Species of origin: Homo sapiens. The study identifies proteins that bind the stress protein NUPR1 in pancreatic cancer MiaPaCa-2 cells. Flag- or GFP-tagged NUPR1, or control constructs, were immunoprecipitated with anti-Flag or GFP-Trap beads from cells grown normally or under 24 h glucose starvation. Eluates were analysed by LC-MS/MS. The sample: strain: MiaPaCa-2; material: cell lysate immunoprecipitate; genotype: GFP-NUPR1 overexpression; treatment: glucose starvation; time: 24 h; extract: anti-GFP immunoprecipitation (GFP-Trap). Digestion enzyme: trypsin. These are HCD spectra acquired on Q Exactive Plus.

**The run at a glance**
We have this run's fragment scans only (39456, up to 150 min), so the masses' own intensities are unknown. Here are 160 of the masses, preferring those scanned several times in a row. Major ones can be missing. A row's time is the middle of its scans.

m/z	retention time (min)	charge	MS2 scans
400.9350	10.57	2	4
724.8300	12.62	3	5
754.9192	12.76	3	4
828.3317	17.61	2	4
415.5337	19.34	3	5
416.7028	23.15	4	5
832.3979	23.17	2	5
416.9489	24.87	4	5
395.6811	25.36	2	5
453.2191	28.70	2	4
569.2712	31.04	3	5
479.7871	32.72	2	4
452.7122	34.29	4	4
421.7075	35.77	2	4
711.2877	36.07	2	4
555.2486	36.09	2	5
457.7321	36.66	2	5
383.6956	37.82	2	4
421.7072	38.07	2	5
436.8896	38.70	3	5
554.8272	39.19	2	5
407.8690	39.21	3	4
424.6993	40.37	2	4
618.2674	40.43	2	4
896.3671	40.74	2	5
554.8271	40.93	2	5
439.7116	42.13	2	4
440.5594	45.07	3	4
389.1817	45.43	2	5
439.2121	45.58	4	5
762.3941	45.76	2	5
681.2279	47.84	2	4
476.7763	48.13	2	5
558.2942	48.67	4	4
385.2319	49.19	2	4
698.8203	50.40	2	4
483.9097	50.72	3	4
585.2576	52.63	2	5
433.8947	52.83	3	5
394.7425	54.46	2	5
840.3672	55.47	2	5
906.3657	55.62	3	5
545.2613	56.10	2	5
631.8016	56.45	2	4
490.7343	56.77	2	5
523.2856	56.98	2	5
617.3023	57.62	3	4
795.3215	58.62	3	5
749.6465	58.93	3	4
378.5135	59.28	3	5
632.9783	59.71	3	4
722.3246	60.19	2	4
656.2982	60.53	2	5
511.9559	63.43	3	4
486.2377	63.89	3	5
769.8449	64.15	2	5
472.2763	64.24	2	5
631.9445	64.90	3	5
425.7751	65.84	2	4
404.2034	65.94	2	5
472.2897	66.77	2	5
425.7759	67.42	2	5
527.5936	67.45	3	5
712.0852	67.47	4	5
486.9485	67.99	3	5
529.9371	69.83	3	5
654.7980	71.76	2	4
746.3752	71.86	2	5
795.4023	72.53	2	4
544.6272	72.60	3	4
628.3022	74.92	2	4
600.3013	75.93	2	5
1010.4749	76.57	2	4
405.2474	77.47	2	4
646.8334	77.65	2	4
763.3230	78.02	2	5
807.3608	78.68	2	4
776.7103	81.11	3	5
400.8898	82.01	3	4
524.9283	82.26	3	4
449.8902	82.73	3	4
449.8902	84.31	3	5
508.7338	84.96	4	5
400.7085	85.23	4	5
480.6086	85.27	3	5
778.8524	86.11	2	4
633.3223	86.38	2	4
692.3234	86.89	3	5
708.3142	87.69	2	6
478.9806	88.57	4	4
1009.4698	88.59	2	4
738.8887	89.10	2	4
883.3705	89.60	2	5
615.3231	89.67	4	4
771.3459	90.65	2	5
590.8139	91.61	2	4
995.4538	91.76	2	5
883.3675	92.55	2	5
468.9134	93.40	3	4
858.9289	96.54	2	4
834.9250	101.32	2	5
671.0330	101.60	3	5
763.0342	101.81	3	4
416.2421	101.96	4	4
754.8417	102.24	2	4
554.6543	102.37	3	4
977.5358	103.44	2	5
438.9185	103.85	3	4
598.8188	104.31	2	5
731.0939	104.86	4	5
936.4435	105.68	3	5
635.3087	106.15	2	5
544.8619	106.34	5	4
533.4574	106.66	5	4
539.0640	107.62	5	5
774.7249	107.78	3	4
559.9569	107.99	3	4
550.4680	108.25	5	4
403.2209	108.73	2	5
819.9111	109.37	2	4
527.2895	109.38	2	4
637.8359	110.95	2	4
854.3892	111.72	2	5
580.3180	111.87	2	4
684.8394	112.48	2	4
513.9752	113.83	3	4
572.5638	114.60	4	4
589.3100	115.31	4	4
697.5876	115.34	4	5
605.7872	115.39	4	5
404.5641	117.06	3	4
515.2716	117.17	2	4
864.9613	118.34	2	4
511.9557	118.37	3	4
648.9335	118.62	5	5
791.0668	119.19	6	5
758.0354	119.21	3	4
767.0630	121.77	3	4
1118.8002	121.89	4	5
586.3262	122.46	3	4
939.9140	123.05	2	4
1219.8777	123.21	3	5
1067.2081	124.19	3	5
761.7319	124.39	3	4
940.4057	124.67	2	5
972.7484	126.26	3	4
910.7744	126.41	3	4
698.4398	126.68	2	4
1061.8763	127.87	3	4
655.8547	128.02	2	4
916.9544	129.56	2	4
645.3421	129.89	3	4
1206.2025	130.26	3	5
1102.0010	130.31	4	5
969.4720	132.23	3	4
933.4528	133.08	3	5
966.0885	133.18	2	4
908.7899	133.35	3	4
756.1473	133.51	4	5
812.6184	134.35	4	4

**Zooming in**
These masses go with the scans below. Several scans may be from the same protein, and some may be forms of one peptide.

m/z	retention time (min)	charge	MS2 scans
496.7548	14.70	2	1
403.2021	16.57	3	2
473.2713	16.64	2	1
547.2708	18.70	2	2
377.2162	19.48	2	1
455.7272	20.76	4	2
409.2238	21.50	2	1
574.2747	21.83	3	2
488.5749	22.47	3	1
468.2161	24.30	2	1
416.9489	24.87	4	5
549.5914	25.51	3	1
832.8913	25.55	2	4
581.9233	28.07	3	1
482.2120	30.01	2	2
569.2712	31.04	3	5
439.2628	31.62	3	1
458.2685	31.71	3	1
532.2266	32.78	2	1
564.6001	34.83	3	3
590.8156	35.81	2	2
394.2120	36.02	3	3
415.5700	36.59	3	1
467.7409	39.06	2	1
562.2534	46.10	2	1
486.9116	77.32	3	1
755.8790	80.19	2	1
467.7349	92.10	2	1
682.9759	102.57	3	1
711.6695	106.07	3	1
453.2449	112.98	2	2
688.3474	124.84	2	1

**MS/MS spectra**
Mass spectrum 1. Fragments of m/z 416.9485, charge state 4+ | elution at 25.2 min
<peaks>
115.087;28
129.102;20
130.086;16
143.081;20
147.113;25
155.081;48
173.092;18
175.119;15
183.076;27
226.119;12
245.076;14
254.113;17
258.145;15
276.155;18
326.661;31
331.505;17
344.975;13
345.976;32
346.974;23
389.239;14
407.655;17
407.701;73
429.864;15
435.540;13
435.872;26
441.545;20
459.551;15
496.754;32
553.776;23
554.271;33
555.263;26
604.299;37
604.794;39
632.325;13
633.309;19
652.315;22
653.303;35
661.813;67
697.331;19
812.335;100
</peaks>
Putative peptide: EAAAN[Deamidated]TNRPSPGGHER
Confidence: 70%
Competing matches: EAAANTN[Deamidated]RPSPGGHER 25%
From: Nuclear protein 1 (NUPR1, O60356)
Matched peaks, assuming the first:
175.12 → y1+
555.26 → y5+
652.32 → y6+
326.66 → y6++
496.75 → y9++
331.51 → y9+++
553.78 → y10++
604.30 → y11++
661.81 → y12++
441.55 → y12+++
697.33 → y13++
653.30 → y12-NH3++
183.08 → b2-H2O+
254.11 → b3-H2O+
173.09 → a2+

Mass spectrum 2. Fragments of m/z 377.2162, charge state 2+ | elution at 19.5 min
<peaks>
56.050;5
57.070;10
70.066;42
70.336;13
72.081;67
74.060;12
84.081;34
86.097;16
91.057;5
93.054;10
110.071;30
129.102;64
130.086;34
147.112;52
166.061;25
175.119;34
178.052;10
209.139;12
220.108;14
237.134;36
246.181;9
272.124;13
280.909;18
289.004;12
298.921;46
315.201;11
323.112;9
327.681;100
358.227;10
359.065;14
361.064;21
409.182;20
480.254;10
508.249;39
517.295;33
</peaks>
Putative peptide: VHGDVVK
Confidence: 98%
From: Inositol 1,4,5-trisphosphate-gated calcium channel ITPR3 (ITPR3, Q14573)
Matched peaks:
147.11 → y1+
246.18 → y2+
517.30 → y5+
327.68 → y6++
237.13 → b2+
409.18 → b4+
508.25 → b5+
129.10 → y1-H2O+
130.09 → y1-NH3+
209.14 → a2+
480.25 → a5+
272.12 → int(GDV)
72.08 → immonium V
84.08 → immonium K-NH3
110.07 → immonium H

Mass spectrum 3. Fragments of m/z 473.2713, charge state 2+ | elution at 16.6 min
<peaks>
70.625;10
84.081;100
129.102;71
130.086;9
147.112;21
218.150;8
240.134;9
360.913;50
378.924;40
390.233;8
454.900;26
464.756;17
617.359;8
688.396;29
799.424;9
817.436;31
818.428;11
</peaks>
Putative peptide: KEAVQTAAK
Confidence: 99%
From: Aspartyl aminopeptidase (DNPEP, Q9ULA0)
Matched peaks:
147.11 → y1+
218.15 → y2+
390.23 → y4+
617.36 → y6+
688.40 → y7+
817.44 → y8+
799.42 → b8+
129.10 → y1-H2O+
130.09 → y1-NH3+
240.13 → b2-H2O+
464.76 → p-NH3++
84.08 → immonium K-NH3

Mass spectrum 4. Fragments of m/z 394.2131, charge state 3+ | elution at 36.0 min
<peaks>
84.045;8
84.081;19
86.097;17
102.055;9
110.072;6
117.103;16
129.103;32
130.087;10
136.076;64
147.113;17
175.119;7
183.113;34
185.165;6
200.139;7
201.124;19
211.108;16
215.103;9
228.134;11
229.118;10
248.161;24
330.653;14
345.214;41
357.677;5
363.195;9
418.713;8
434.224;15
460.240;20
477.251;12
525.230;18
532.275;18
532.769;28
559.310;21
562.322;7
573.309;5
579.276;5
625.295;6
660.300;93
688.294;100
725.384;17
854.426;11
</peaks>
Putative peptide: VQVEYKGETK
Confidence: 99%
From: Heat shock cognate 71 kDa protein (HSPA8, P11142) (or a close relative)
Matched peaks:
147.11 → y1+
248.16 → y2+
434.22 → y4+
562.32 → y5+
725.38 → y6+
363.20 → y6++
854.43 → y7+
477.25 → y8++
228.13 → b2+
129.10 → y1-H2O+
130.09 → y1-NH3+
418.71 → y7-H2O++
532.28 → y9-H2O++
532.77 → y9-NH3++
211.11 → b2-NH3+
200.14 → a2+
84.05 → immonium E-H2O
84.08 → immonium K-NH3
102.06 → immonium E
136.08 → immonium Y

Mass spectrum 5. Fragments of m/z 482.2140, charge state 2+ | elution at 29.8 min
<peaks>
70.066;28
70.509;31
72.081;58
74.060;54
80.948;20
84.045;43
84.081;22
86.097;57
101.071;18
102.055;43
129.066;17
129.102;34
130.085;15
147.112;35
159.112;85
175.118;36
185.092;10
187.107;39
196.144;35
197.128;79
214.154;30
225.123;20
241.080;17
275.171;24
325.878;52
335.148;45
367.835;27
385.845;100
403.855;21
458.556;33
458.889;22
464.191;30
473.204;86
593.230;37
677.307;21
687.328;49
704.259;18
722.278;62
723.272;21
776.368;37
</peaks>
Putative peptide: QLEEEC[Carbamidomethyl]R
Confidence: 99%
From: Actin filament-associated protein 1 (AFAP1, Q8N556)
Matched peaks:
175.12 → y1+
335.15 → y2+
464.19 → y3+
593.23 → y4+
722.28 → y5+
704.26 → y5-H2O+
225.12 → b2-NH3+
101.07 → a1+
214.15 → a2+
473.20 → p-H2O++
84.05 → immonium E-H2O
86.10 → immonium L/I
102.06 → immonium E

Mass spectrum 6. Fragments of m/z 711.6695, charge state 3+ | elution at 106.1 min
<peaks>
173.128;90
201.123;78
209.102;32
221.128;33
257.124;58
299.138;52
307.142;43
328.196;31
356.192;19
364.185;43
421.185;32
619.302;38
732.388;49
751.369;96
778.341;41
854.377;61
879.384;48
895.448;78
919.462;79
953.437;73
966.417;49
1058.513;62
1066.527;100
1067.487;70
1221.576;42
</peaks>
Putative peptide: AHSLGGLDPAFTSTEDLNC[Carbamidomethyl]K
Confidence: 90%
From: Signal-induced proliferation-associated 1-like protein 3 (SIPA1L3, O60292)
Matched peaks:
307.14 → y2+
421.19 → y3+
778.34 → y6+
879.38 → y7+
966.42 → y8+
209.10 → b2+
751.37 → b8+
919.46 → b10+
1066.53 → b11+
854.38 → y16-NH3++
173.13 → int(SL-CO)
201.12 → int(SL)

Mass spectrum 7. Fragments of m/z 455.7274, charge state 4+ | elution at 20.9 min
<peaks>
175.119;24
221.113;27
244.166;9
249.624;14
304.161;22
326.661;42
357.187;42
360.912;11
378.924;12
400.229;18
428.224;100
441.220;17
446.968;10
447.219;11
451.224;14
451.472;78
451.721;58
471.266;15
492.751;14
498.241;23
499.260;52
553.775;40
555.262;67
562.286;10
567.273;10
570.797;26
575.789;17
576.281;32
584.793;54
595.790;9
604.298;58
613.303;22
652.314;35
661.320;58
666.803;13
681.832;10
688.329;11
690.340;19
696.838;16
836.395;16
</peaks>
Putative peptide: REAAANTNRPSPGGHER
Confidence: 99%
From: Nuclear protein 1 (NUPR1, O60356)
Matched peaks:
175.12 → y1+
304.16 → y2+
441.22 → y3+
221.11 → y3++
498.24 → y4+
249.62 → y4++
555.26 → y5+
652.31 → y6+
326.66 → y6++
836.40 → y8+
553.78 → y10++
604.30 → y11++
661.32 → y12++
696.84 → y13++
357.19 → b3+
428.22 → b4+
499.26 → b5+
613.30 → b6+
492.75 → b9++
584.79 → b11++
690.34 → b14++
595.79 → y11-NH3++
688.33 → y13-NH3++
575.79 → b11-H2O++
576.28 → b11-NH3++
681.83 → b14-NH3++
400.23 → a4+
471.27 → a5+
451.22 → p-H2O++++
451.47 → p-NH3++++
451.72 → p-NH3++++ isotope

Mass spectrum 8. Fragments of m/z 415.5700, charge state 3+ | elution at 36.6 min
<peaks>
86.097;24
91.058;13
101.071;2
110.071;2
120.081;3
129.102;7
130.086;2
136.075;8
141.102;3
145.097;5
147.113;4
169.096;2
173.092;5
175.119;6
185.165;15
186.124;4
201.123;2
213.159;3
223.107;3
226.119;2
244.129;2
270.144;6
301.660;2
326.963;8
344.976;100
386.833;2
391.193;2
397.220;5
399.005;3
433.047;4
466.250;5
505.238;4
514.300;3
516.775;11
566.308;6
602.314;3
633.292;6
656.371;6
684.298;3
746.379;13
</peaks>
Putative peptide: LVTK[Carbamidomethyl]LQNSER
Confidence: 90%
From: Nuclear protein 1 (NUPR1, O60356)
Matched peaks:
175.12 → y1+
391.19 → y3+
505.24 → y4+
633.29 → y5+
746.38 → y6+
466.25 → y7++
516.78 → y8++
566.31 → y9++
213.16 → b2+
185.17 → a2+
86.10 → immonium L/I
101.07 → immonium Q

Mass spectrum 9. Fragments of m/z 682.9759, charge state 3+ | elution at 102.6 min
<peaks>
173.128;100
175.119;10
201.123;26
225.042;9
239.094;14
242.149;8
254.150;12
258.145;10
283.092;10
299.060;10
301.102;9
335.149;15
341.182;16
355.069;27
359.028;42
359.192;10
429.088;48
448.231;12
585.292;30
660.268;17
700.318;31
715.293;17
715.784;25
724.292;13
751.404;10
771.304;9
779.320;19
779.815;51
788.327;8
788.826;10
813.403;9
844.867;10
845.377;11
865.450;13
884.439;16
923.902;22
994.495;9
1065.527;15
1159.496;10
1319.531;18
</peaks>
Putative peptide: SLGTIQQC[Carbamidomethyl]C[Carbamidomethyl]DAIDHLC[Carbamidomethyl]R
Confidence: 99%
From: DNA-dependent protein kinase catalytic subunit (PRKDC, P78527)
Matched peaks:
175.12 → y1+
335.15 → y2+
448.23 → y3+
585.29 → y4+
700.32 → y5+
813.40 → y6+
884.44 → y7+
1159.50 → y9+
1319.53 → y10+
660.27 → y10++
724.29 → y11++
788.33 → y12++
844.87 → y13++
923.90 → y15++
201.12 → b2+
258.15 → b3+
359.19 → b4+
715.29 → y11-H2O++
715.78 → y11-NH3++
779.32 → y12-H2O++
779.82 → y12-NH3++
341.18 → b4-H2O+
173.13 → a2+
242.15 → int(IQ)
788.83 → y12++ isotope

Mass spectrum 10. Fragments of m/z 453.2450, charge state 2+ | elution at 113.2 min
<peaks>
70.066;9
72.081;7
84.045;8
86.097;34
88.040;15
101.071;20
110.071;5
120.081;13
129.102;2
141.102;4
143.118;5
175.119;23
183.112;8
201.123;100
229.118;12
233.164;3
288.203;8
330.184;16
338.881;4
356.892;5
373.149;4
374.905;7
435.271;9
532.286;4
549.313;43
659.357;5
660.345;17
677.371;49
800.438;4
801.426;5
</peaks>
Putative peptide: DLQNFLR
Confidence: 99%
From: Inositol 1,4,5-trisphosphate-gated calcium channel ITPR3 (ITPR3, Q14573) (or a close relative)
Matched peaks:
175.12 → y1+
288.20 → y2+
435.27 → y3+
549.31 → y4+
677.37 → y5+
229.12 → b2+
532.29 → y4-NH3+
660.35 → y5-NH3+
88.04 → a1+
201.12 → a2+
84.05 → immonium Q-NH3
86.10 → immonium L/I
101.07 → immonium Q
120.08 → immonium F

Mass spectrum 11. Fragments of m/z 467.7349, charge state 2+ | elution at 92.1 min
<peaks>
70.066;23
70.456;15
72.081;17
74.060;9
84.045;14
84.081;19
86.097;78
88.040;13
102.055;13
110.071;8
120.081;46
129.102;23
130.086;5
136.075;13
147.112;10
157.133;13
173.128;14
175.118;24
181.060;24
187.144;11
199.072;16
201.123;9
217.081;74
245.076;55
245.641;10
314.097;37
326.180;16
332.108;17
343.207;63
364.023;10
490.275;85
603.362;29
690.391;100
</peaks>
Putative peptide: DESLFPAR
Confidence: 99%
From: Inositol 1,4,5-trisphosphate-gated calcium channel ITPR3 (ITPR3, Q14573)
Matched peaks:
175.12 → y1+
343.21 → y3+
490.28 → y4+
245.64 → y4++
603.36 → y5+
690.39 → y6+
245.08 → b2+
332.11 → b3+
326.18 → y3-NH3+
314.10 → b3-H2O+
88.04 → a1+
217.08 → a2+
173.13 → int(SL-CO)
201.12 → int(SL)
70.07 → immonium P
84.05 → immonium E-H2O
86.10 → immonium L/I
102.06 → immonium E
120.08 → immonium F

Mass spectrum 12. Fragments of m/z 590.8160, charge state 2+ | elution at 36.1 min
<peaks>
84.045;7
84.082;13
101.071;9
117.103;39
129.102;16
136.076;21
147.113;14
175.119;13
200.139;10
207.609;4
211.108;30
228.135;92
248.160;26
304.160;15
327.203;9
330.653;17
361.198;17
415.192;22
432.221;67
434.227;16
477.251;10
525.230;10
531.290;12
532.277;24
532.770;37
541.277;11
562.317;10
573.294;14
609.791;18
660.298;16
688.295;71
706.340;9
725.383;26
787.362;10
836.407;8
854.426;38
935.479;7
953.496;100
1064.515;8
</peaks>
Same neutral mass as scan 4, at another charge and at about the same time. Recurring here: that scan's b2+, y1+, y2+, y4+, y5+, y6+, y7+ and y8++.
Putative peptide: VQVEYKGETK
Confidence: 99%
From: Heat shock cognate 71 kDa protein (HSPA8, P11142) (or a close relative)
Matched peaks:
147.11 → y1+
248.16 → y2+
434.23 → y4+
562.32 → y5+
725.38 → y6+
854.43 → y7+
953.50 → y8+
477.25 → y8++
541.28 → y9++
228.14 → b2+
327.20 → b3+
129.10 → y1-H2O+
836.41 → y7-H2O+
935.48 → y8-H2O+
532.28 → y9-H2O++
532.77 → y9-NH3++
211.11 → b2-NH3+
200.14 → a2+
84.05 → immonium E-H2O
84.08 → immonium K-NH3
101.07 → immonium Q
136.08 → immonium Y

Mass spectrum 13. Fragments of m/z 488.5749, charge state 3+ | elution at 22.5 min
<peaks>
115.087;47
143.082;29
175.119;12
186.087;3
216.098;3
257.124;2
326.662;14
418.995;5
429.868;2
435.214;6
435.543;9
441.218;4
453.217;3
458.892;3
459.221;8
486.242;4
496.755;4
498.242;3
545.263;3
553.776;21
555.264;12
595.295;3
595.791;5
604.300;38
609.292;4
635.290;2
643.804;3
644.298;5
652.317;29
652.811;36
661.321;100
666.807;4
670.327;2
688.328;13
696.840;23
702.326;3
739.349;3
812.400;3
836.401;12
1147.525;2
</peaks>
Compared with scan 7, the neutral mass is about 356.18 Da lighter. Recurring here: that scan's y5+, y6+, y6++, y8+, y10++, y11++, y12++ and y13++. Shifted by that mass: that scan's b5+ to 143.08 (b2+ here), b6+ to 257.12 (b3+ here).
Putative peptide: AANTNRPSPGGHER
Confidence: 99%
From: Nuclear protein 1 (NUPR1, O60356)
Matched peaks:
175.12 → y1+
441.22 → y3+
498.24 → y4+
555.26 → y5+
652.32 → y6+
326.66 → y6++
739.35 → y7+
836.40 → y8+
496.76 → y9++
553.78 → y10++
604.30 → y11++
661.32 → y12++
696.84 → y13++
143.08 → b2+
257.12 → b3+
812.40 → b8+
635.29 → y6-NH3+
545.26 → y10-NH3++
595.30 → y11-H2O++
595.79 → y11-NH3++
652.81 → y12-NH3++
688.33 → y13-NH3++
115.09 → a2+
186.09 → int(AN)
216.10 → int(NT)
486.24 → int(NTNR)

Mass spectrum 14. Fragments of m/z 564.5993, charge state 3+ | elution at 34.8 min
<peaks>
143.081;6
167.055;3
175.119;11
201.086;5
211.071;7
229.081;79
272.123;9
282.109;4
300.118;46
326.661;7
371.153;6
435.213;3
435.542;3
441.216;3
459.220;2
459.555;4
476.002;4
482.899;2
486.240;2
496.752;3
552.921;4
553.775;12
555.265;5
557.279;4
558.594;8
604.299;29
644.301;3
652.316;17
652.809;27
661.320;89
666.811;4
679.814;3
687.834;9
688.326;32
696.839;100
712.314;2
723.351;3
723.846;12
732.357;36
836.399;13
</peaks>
Compared with scan 7, this peptide measures about 128.10 Da lighter. Recurring here: scan 7's y5+, y6+, y6++, y8+, y10++, y11++, y12++ and y13++. Moved by the same mass: scan 7's b3+ to 229.08 (b2+ here), b4+ to 300.12 (b3+ here), b5+ to 371.15 (b4+ here).
Putative peptide: [Formyl]-EAAANTNRPSPGGHER
Confidence: 90%
From: Nuclear protein 1 (NUPR1, O60356)
Matched peaks:
175.12 → y1+
441.22 → y3+
555.27 → y5+
652.32 → y6+
326.66 → y6++
836.40 → y8+
496.75 → y9++
553.78 → y10++
604.30 → y11++
661.32 → y12++
696.84 → y13++
732.36 → y14++
229.08 → b2+
300.12 → b3+
371.15 → b4+
652.81 → y12-NH3++
687.83 → y13-H2O++
688.33 → y13-NH3++
723.35 → y14-H2O++
723.85 → y14-NH3++
211.07 → b2-H2O+
282.11 → b3-H2O+
201.09 → a2+
272.12 → a3+
558.59 → p-H2O+++
143.08 → int(AA)
486.24 → int(NTNR)

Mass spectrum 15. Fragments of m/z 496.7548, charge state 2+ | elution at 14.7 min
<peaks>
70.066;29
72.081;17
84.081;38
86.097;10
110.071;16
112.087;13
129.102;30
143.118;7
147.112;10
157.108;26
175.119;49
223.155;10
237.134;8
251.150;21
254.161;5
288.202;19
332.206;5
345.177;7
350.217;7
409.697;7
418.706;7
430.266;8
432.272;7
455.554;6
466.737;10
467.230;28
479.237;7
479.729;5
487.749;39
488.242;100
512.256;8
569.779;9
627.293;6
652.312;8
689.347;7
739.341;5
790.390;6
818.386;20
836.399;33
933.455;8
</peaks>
Against scan 13, this peptide measures about 471.21 Da lighter. Shared peaks include scan 13's y1+, y6+, y7+ and y8+.
Putative peptide: RPSPGGHER
Confidence: 99%
From: Nuclear protein 1 (NUPR1, O60356)
Matched peaks:
175.12 → y1+
652.31 → y6+
739.34 → y7+
836.40 → y8+
418.71 → y8++
254.16 → b2+
689.35 → b7+
345.18 → b7++
818.39 → b8+
409.70 → b8++
157.11 → y1-H2O+
237.13 → b2-NH3+
790.39 → a8+
487.75 → p-H2O++
488.24 → p-NH3++
70.07 → immonium P
110.07 → immonium H
112.09 → immonium R-NH3

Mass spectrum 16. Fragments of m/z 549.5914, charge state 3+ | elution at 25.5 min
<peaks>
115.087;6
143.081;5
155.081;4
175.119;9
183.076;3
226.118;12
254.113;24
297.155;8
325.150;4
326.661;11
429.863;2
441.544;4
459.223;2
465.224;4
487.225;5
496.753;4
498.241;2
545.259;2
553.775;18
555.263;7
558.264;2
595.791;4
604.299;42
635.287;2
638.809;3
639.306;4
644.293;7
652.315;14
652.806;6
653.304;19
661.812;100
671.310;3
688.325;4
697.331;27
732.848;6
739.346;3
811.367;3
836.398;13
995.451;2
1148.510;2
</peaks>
Compared with scan 14, this peptide measures about 45.02 Da lighter. The peaks in common include that scan's y1+, y5+, y6+, y6++, y8+, y9++, y10++ and y11++.
Putative peptide: EAAAN[Ammonia-loss]TNRPSPGGHER
Confidence: 70%
Competing matches: EAAANTN[Ammonia-loss]RPSPGGHER 5%; anything else 25%
From: Nuclear protein 1 (NUPR1, O60356), if the peptide is right
Matched peaks, assuming the first:
175.12 → y1+
498.24 → y4+
555.26 → y5+
652.32 → y6+
326.66 → y6++
739.35 → y7+
836.40 → y8+
496.75 → y9++
553.78 → y10++
604.30 → y11++
652.81 → y12++
688.33 → y13++
811.37 → b8+
995.45 → b10+
635.29 → y6-NH3+
545.26 → y10-NH3++
595.79 → y11-NH3++
644.29 → y12-NH3++
183.08 → b2-H2O+
254.11 → b3-H2O+
325.15 → b4-H2O+
115.09 → int(AA-CO)
143.08 → int(AA)
155.08 → int(PG)

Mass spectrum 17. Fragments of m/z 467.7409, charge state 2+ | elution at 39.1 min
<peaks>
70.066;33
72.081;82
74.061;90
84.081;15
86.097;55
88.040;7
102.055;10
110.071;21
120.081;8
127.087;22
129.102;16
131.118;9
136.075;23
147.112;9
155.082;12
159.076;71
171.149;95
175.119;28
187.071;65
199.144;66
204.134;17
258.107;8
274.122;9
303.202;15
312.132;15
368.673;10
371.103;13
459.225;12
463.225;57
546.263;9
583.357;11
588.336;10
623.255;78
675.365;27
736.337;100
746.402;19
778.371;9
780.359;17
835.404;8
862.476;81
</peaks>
Putative peptide: VVLC[Carbamidomethyl]GGSSR
Confidence: 99%
From: Heat shock 70 kDa protein 14 (HSPA14, Q0VDF9)
Matched peaks:
175.12 → y1+
463.23 → y5+
623.26 → y6+
312.13 → y6++
736.34 → y7+
368.67 → y7++
835.40 → y8+
199.14 → b2+
171.15 → a2+
459.23 → p-NH3++
274.12 → int(LC[Carbamidomethyl])
72.08 → immonium V
86.10 → immonium L/I

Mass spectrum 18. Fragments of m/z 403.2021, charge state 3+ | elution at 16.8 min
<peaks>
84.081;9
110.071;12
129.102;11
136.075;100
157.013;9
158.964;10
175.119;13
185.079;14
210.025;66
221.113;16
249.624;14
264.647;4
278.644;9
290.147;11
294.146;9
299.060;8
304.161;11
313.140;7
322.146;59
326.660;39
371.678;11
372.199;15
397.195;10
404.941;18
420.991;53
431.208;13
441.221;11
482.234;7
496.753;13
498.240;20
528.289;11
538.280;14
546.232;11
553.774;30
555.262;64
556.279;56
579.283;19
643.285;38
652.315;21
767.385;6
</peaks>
Against scan 13, the neutral mass is about 256.12 Da lighter. The peaks in common include scan 13's y1+, y3+, y4+, y5+, y6+, y6++, y9++ and y10++. Moved by the same mass: that scan's b8+ to 556.28 (b5+ here).
Putative peptide: TNRPSPGGHER
Confidence: 99%
From: Nuclear protein 1 (NUPR1, O60356)
Matched peaks:
175.12 → y1+
304.16 → y2+
441.22 → y3+
221.11 → y3++
498.24 → y4+
249.62 → y4++
555.26 → y5+
652.32 → y6+
326.66 → y6++
496.75 → y9++
553.77 → y10++
372.20 → b3+
556.28 → b5+
278.64 → b5++
528.29 → a5+
397.20 → p-H2O+++
110.07 → immonium H

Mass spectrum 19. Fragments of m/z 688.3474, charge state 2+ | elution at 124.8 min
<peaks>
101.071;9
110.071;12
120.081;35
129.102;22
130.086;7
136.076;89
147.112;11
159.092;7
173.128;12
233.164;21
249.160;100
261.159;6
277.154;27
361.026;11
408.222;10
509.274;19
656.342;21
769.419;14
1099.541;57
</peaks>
Putative peptide: YISDQLFTNFK
Confidence: 99%
From: Dynamin-binding protein (DNMBP, Q6XZF7)
Matched peaks:
147.11 → y1+
408.22 → y3+
509.27 → y4+
656.34 → y5+
769.42 → y6+
1099.54 → y9+
277.15 → b2+
129.10 → y1-H2O+
130.09 → y1-NH3+
249.16 → a2+
233.16 → int(LF-CO)
261.16 → int(LF)
101.07 → immonium Q
120.08 → immonium F
136.08 → immonium Y

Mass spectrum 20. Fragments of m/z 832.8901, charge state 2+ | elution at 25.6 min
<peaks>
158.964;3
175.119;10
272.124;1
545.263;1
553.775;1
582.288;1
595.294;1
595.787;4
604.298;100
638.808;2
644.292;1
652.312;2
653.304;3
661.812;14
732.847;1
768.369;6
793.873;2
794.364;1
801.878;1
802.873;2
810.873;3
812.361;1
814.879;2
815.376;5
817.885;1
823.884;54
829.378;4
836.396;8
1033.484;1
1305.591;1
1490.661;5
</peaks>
Relative to scan 14, the neutral mass is about 27.01 Da lighter. Shared peaks include scan 14's y1+, y6+, y8+, y10++ and y11++.
Putative peptide: EAAAN[Deamidated]TNRPSPGGHER
Confidence: 98%
From: Nuclear protein 1 (NUPR1, O60356)
Matched peaks:
175.12 → y1+
652.31 → y6+
836.40 → y8+
553.78 → y10++
604.30 → y11++
661.81 → y12++
732.85 → y14++
768.37 → y15++
272.12 → b3+
829.38 → b8+
1490.66 → b15+
545.26 → y10-NH3++
595.29 → y11-H2O++
595.79 → y11-NH3++
1305.59 → y12-NH3+
653.30 → y12-NH3++
823.88 → p-H2O++

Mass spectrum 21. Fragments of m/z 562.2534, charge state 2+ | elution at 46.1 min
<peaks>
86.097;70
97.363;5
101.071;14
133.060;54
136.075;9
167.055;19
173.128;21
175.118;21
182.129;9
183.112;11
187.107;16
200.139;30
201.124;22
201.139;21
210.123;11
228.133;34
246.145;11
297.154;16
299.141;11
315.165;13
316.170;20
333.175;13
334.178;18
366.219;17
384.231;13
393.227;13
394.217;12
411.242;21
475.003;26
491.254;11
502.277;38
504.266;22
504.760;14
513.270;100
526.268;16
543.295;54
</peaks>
Putative peptide: unassigned

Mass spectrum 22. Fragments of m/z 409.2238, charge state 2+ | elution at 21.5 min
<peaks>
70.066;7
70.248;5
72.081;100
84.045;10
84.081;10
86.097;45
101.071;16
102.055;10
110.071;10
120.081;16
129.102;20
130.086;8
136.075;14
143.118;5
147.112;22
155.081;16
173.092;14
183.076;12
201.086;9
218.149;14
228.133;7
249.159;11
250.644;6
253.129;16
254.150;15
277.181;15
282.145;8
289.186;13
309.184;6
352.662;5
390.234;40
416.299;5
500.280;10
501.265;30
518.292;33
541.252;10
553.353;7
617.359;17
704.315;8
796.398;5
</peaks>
Relative to scan 3, this peptide measures about 128.10 Da lighter. Shared peaks include that scan's y1+, y2+, y4+ and y6+.
Putative peptide: EAVQTAAK
Confidence: 99%
From: Aspartyl aminopeptidase (DNPEP, Q9ULA0)
Matched peaks:
147.11 → y1+
218.15 → y2+
289.19 → y3+
390.23 → y4+
518.29 → y5+
617.36 → y6+
309.18 → y6++
201.09 → b2+
129.10 → y1-H2O+
130.09 → y1-NH3+
500.28 → y5-H2O+
501.27 → y5-NH3+
250.64 → y5-H2O++
183.08 → b2-H2O+
282.15 → b3-H2O+
102.06 → a1+
173.09 → a2+
228.13 → int(VQ)
72.08 → immonium V
84.05 → immonium E-H2O
84.08 → immonium K-NH3
101.07 → immonium Q

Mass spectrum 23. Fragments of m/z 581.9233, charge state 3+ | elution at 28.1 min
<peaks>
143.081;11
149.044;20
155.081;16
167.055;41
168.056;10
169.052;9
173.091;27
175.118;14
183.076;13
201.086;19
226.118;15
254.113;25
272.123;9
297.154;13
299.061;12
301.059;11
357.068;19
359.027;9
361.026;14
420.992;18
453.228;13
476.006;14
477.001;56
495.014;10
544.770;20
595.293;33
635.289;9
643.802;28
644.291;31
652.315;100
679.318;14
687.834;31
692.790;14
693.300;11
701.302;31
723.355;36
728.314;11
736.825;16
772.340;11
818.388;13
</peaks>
Against scan 20, this peptide measures about 78.98 Da heavier. Shared peaks include scan 20's b3+, y1+ and y6+. Shifted by that mass, divided by the ion's charge: that scan's y12++ to 701.30, y14++ to 772.34.
Putative peptide: EAAANTNRPS[Phospho]PGGHER
Confidence: 95%
From: Nuclear protein 1 (NUPR1, O60356)
Matched peaks:
175.12 → y1+
652.32 → y6+
701.30 → y12++
736.83 → y13++
772.34 → y14++
201.09 → b2+
272.12 → b3+
635.29 → y6-NH3+
818.39 → y8-H3PO4+
544.77 → y10-H3PO4++
595.29 → y11-H3PO4++
692.79 → y12-NH3++
687.83 → y13-H3PO4++
728.31 → y13-NH3++
723.36 → y14-H3PO4++
183.08 → b2-H2O+
254.11 → b3-H2O+
173.09 → a2+
143.08 → int(AA)
155.08 → int(PG)

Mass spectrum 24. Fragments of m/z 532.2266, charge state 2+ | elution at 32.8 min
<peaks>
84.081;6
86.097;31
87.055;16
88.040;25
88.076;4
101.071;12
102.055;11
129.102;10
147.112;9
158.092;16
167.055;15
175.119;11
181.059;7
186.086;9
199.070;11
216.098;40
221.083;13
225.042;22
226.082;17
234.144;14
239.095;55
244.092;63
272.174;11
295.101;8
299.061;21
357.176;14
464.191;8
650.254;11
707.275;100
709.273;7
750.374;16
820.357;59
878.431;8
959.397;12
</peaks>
Putative peptide: NEIGGEC[Carbamidomethyl]ER
Confidence: 99%
From: Signal-induced proliferation-associated 1-like protein 3 (SIPA1L3, O60292)
Matched peaks:
175.12 → y1+
464.19 → y3+
650.25 → y5+
707.28 → y6+
820.36 → y7+
244.09 → b2+
357.18 → b3+
158.09 → y1-NH3+
226.08 → b2-H2O+
87.06 → a1+
216.10 → a2+
86.10 → immonium L/I
102.06 → immonium E

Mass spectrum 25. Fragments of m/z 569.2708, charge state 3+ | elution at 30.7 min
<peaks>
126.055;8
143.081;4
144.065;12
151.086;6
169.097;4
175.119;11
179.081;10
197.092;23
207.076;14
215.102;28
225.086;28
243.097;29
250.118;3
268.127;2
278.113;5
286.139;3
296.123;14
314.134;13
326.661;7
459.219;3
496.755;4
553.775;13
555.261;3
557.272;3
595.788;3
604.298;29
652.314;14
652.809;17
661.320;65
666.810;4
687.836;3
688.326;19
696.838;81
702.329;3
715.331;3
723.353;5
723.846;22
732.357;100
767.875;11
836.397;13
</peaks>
Relative to scan 14, the neutral mass is about 14.01 Da heavier. Recurring here: that scan's y6++, y8+, y9++, y10++, y11++, y12++, y13++ and y14++. Moved by the same mass: that scan's b2+ to 243.10, b3+ to 314.13.
Putative peptide: [Acetyl]-EAAANTNRPSPGGHER
Confidence: 85%
Competing matches: anything else 15%
From: Nuclear protein 1 (NUPR1, O60356)
Matched peaks:
175.12 → y1+
555.26 → y5+
652.31 → y6+
326.66 → y6++
836.40 → y8+
496.76 → y9++
553.78 → y10++
604.30 → y11++
661.32 → y12++
696.84 → y13++
732.36 → y14++
767.88 → y15++
243.10 → b2+
314.13 → b3+
652.81 → y12-NH3++
687.84 → y13-H2O++
688.33 → y13-NH3++
723.35 → y14-H2O++
723.85 → y14-NH3++
225.09 → b2-H2O+
296.12 → b3-H2O+
144.07 → a1+
215.10 → a2+
286.14 → a3+
143.08 → int(AA)

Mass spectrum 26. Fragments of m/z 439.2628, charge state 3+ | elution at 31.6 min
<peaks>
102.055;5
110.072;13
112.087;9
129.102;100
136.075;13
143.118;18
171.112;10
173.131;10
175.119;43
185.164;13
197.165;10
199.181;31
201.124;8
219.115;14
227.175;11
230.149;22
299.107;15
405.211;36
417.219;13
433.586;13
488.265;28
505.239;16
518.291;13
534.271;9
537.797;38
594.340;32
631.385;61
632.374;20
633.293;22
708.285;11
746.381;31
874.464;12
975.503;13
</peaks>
Relative to scan 8, this peptide measures about 71.08 Da heavier. Recurring here: that scan's y1+, y4+, y5+ and y6+.
Putative peptide: KLVTKLQNSER
Confidence: 99%
From: Nuclear protein 1 (NUPR1, O60356)
Matched peaks:
175.12 → y1+
505.24 → y4+
633.29 → y5+
746.38 → y6+
874.46 → y7+
488.27 → y8++
537.80 → y9++
594.34 → y10++
433.59 → p-NH3+++
102.06 → immonium E
112.09 → immonium R-NH3

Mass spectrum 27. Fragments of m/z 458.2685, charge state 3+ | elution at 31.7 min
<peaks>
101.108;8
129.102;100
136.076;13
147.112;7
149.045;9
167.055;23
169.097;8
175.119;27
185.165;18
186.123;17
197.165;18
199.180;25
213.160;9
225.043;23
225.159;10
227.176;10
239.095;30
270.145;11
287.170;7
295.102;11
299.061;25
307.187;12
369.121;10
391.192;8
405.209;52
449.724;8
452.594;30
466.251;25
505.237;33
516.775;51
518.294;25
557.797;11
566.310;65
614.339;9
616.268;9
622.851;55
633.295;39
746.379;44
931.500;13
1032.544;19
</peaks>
Relative to scan 26, the neutral mass is about 57.02 Da heavier. Recurring here: scan 26's y1+, y4+, y5+ and y6+. Shifted by that mass, divided by the ion's charge: that scan's y7+ to 931.50, y8++ to 516.78, y9++ to 566.31, y10++ to 622.85.
Putative peptide: KLVTK[Carbamidomethyl]LQNSER
Confidence: 90%
From: Nuclear protein 1 (NUPR1, O60356)
Matched peaks:
175.12 → y1+
391.19 → y3+
505.24 → y4+
633.30 → y5+
746.38 → y6+
931.50 → y7+
466.25 → y7++
1032.54 → y8+
516.78 → y8++
566.31 → y9++
622.85 → y10++
616.27 → y5-NH3+
557.80 → y9-NH3++
614.34 → y10-NH3++
225.16 → b2-NH3+
101.11 → a1+
452.59 → p-NH3+++
185.17 → int(LV-CO)
213.16 → int(LV)
287.17 → int(TK[Carbamidomethyl])

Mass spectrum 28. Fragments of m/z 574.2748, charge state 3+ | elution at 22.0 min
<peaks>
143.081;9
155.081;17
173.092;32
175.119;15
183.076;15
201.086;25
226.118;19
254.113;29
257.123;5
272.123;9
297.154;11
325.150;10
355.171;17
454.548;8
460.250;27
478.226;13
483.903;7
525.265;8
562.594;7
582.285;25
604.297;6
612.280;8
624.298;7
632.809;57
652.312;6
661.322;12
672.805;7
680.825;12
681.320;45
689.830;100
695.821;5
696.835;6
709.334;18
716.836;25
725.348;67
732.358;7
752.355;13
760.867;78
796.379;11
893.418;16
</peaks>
Putative peptide: EAAANTNRPSPGGHE[Carbamidomethyl]R
Confidence: 45%
Competing matches: EAAANTNRPSPGGH[Carbamidomethyl]ER 25%; anything else 30%
From: Nuclear protein 1 (NUPR1, O60356), if the peptide is right
Matched peaks, assuming the first:
175.12 → y1+
612.28 → y5+
709.33 → y6+
355.17 → y6++
893.42 → y8+
525.27 → y9++
582.29 → y10++
632.81 → y11++
689.83 → y12++
725.35 → y13++
483.90 → y13+++
760.87 → y14++
201.09 → b2+
272.12 → b3+
680.83 → b14++
624.30 → y11-NH3++
681.32 → y12-NH3++
716.84 → y13-NH3++
752.36 → y14-NH3++
183.08 → b2-H2O+
254.11 → b3-H2O+
325.15 → b4-H2O+
173.09 → a2+
143.08 → int(AA)
155.08 → int(PG)
257.12 → int(AAN)

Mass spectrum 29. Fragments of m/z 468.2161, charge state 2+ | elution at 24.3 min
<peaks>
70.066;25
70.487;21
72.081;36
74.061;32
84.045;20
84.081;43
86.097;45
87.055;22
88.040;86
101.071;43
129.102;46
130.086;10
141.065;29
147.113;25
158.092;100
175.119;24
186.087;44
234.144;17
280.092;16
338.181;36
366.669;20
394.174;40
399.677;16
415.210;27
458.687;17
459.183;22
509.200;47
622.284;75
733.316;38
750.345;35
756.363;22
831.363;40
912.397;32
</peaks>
Putative peptide: NAQLDC[Carbamidomethyl]SK
Confidence: 99%
From: Methionine adenosyltransferase 2 subunit beta (MAT2B, Q9NZL9)
Matched peaks:
147.11 → y1+
234.14 → y2+
394.17 → y3+
509.20 → y4+
622.28 → y5+
750.35 → y6+
186.09 → b2+
129.10 → y1-H2O+
130.09 → y1-NH3+
733.32 → y6-NH3+
366.67 → y6-H2O++
87.06 → a1+
158.09 → a2+
84.05 → immonium Q-NH3
84.08 → immonium K-NH3
86.10 → immonium L/I
88.04 → immonium D
101.07 → immonium Q

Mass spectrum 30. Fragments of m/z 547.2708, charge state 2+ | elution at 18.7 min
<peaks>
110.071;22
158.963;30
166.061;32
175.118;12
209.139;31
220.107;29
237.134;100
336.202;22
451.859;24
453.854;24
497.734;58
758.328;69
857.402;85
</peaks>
Putative peptide: VHVC[Carbamidomethyl]GQTHR
Confidence: 99%
From: Myoferlin (MYOF, Q9NZM1)
Matched peaks:
175.12 → y1+
758.33 → y6+
857.40 → y7+
497.73 → y8++
237.13 → b2+
336.20 → b3+
209.14 → a2+
110.07 → immonium H

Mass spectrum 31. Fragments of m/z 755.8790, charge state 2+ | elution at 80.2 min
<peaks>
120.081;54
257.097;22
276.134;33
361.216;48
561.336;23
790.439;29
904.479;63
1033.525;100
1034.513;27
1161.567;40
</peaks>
Putative peptide: TTFQENTQSISVR
Confidence: 99%
From: Structural maintenance of chromosomes flexible hinge domain-containing protein 1 (SMCHD1, A6NHR9)
Matched peaks:
361.22 → y3+
561.34 → y5+
790.44 → y7+
904.48 → y8+
1033.53 → y9+
1161.57 → y10+
276.13 → int(FQ)
120.08 → immonium F

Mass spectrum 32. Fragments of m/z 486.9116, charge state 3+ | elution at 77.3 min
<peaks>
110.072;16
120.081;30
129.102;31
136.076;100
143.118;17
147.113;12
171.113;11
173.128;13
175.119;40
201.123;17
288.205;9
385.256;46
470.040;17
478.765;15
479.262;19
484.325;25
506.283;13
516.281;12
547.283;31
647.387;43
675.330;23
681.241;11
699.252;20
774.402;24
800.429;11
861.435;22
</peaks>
Putative peptide: EHC[Carbamidomethyl]ASNIYVPIR
Confidence: 99%
From: Actin-related protein 5 (ACTR5, Q9H9F9)
Matched peaks:
175.12 → y1+
288.21 → y2+
385.26 → y3+
484.33 → y4+
647.39 → y5+
699.25 → b6+
681.24 → b6-H2O+
110.07 → immonium H
136.08 → immonium Y

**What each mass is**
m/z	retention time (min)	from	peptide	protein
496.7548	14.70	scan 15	RPSPGGHER	NUPR1
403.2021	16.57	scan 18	TNRPSPGGHER	NUPR1
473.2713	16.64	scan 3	KEAVQTAAK	DNPEP
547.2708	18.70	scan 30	VHVC[Carbamidomethyl]GQTHR	MYOF
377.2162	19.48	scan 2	VHGDVVK	ITPR3
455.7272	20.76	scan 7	REAAANTNRPSPGGHER	NUPR1
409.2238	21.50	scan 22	EAVQTAAK	DNPEP
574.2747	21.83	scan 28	EAAANTNRPSPGGHE[Carbamidomethyl]R (only a guess)	NUPR1, if the peptide is right
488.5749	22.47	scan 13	AANTNRPSPGGHER	NUPR1
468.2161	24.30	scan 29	NAQLDC[Carbamidomethyl]SK	MAT2B
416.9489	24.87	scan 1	EAAAN[Deamidated]TNRPSPGGHER (site uncertain)	NUPR1
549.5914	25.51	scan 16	EAAAN[Ammonia-loss]TNRPSPGGHER (uncertain)	NUPR1, if the peptide is right
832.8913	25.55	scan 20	EAAAN[Deamidated]TNRPSPGGHER	NUPR1
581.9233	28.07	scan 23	EAAANTNRPS[Phospho]PGGHER	NUPR1
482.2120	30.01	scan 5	QLEEEC[Carbamidomethyl]R	AFAP1
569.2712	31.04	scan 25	[Acetyl]-EAAANTNRPSPGGHER	NUPR1
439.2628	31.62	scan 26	KLVTKLQNSER	NUPR1
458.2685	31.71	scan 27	KLVTK[Carbamidomethyl]LQNSER	NUPR1
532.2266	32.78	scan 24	NEIGGEC[Carbamidomethyl]ER	SIPA1L3
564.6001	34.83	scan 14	[Formyl]-EAAANTNRPSPGGHER	NUPR1
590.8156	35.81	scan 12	VQVEYKGETK	HSPA8 (or a close relative)
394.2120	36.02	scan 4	VQVEYKGETK	HSPA8 (or a close relative)
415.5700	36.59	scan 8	LVTK[Carbamidomethyl]LQNSER	NUPR1
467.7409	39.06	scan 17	VVLC[Carbamidomethyl]GGSSR	HSPA14
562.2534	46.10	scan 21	no label	-
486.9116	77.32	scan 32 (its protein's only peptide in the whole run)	EHC[Carbamidomethyl]ASNIYVPIR	ACTR5 (rests on one peptide)
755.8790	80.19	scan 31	TTFQENTQSISVR	SMCHD1
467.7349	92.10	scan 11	DESLFPAR	ITPR3
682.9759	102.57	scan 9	SLGTIQQC[Carbamidomethyl]C[Carbamidomethyl]DAIDHLC[Carbamidomethyl]R	PRKDC
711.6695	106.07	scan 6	AHSLGGLDPAFTSTEDLNC[Carbamidomethyl]K	SIPA1L3
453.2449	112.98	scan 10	DLQNFLR	ITPR3 (or a close relative)
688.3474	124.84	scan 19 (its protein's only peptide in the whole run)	YISDQLFTNFK	DNMBP (rests on one peptide)

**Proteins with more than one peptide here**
- Scans 1, 7, 8, 13, 14, 15, 18, 20, 23, 25, 26 and 27: 7 peptides of Nuclear protein 1 (NUPR1, O60356). These scans cover residues 48-75 of its 82 residues. Scans 16 and 28 may belong here too.
- Scans 2, 10 and 11: 3 peptides of Inositol 1,4,5-trisphosphate-gated calcium channel ITPR3 (ITPR3, Q14573). These scans cover residues 111-117, 1887-1893 and 2486-2493 of its 2671 residues. 1 of the peptides could also come from a close relative.
- Scans 3 and 22: 2 peptides of Aspartyl aminopeptidase (DNPEP, Q9ULA0). These scans cover residues 21-29 of its 485 residues.
- Scans 6 and 24: 2 peptides of Signal-induced proliferation-associated 1-like protein 3 (SIPA1L3, O60292). These scans cover residues 389-408 and 432-440 of its 1781 residues.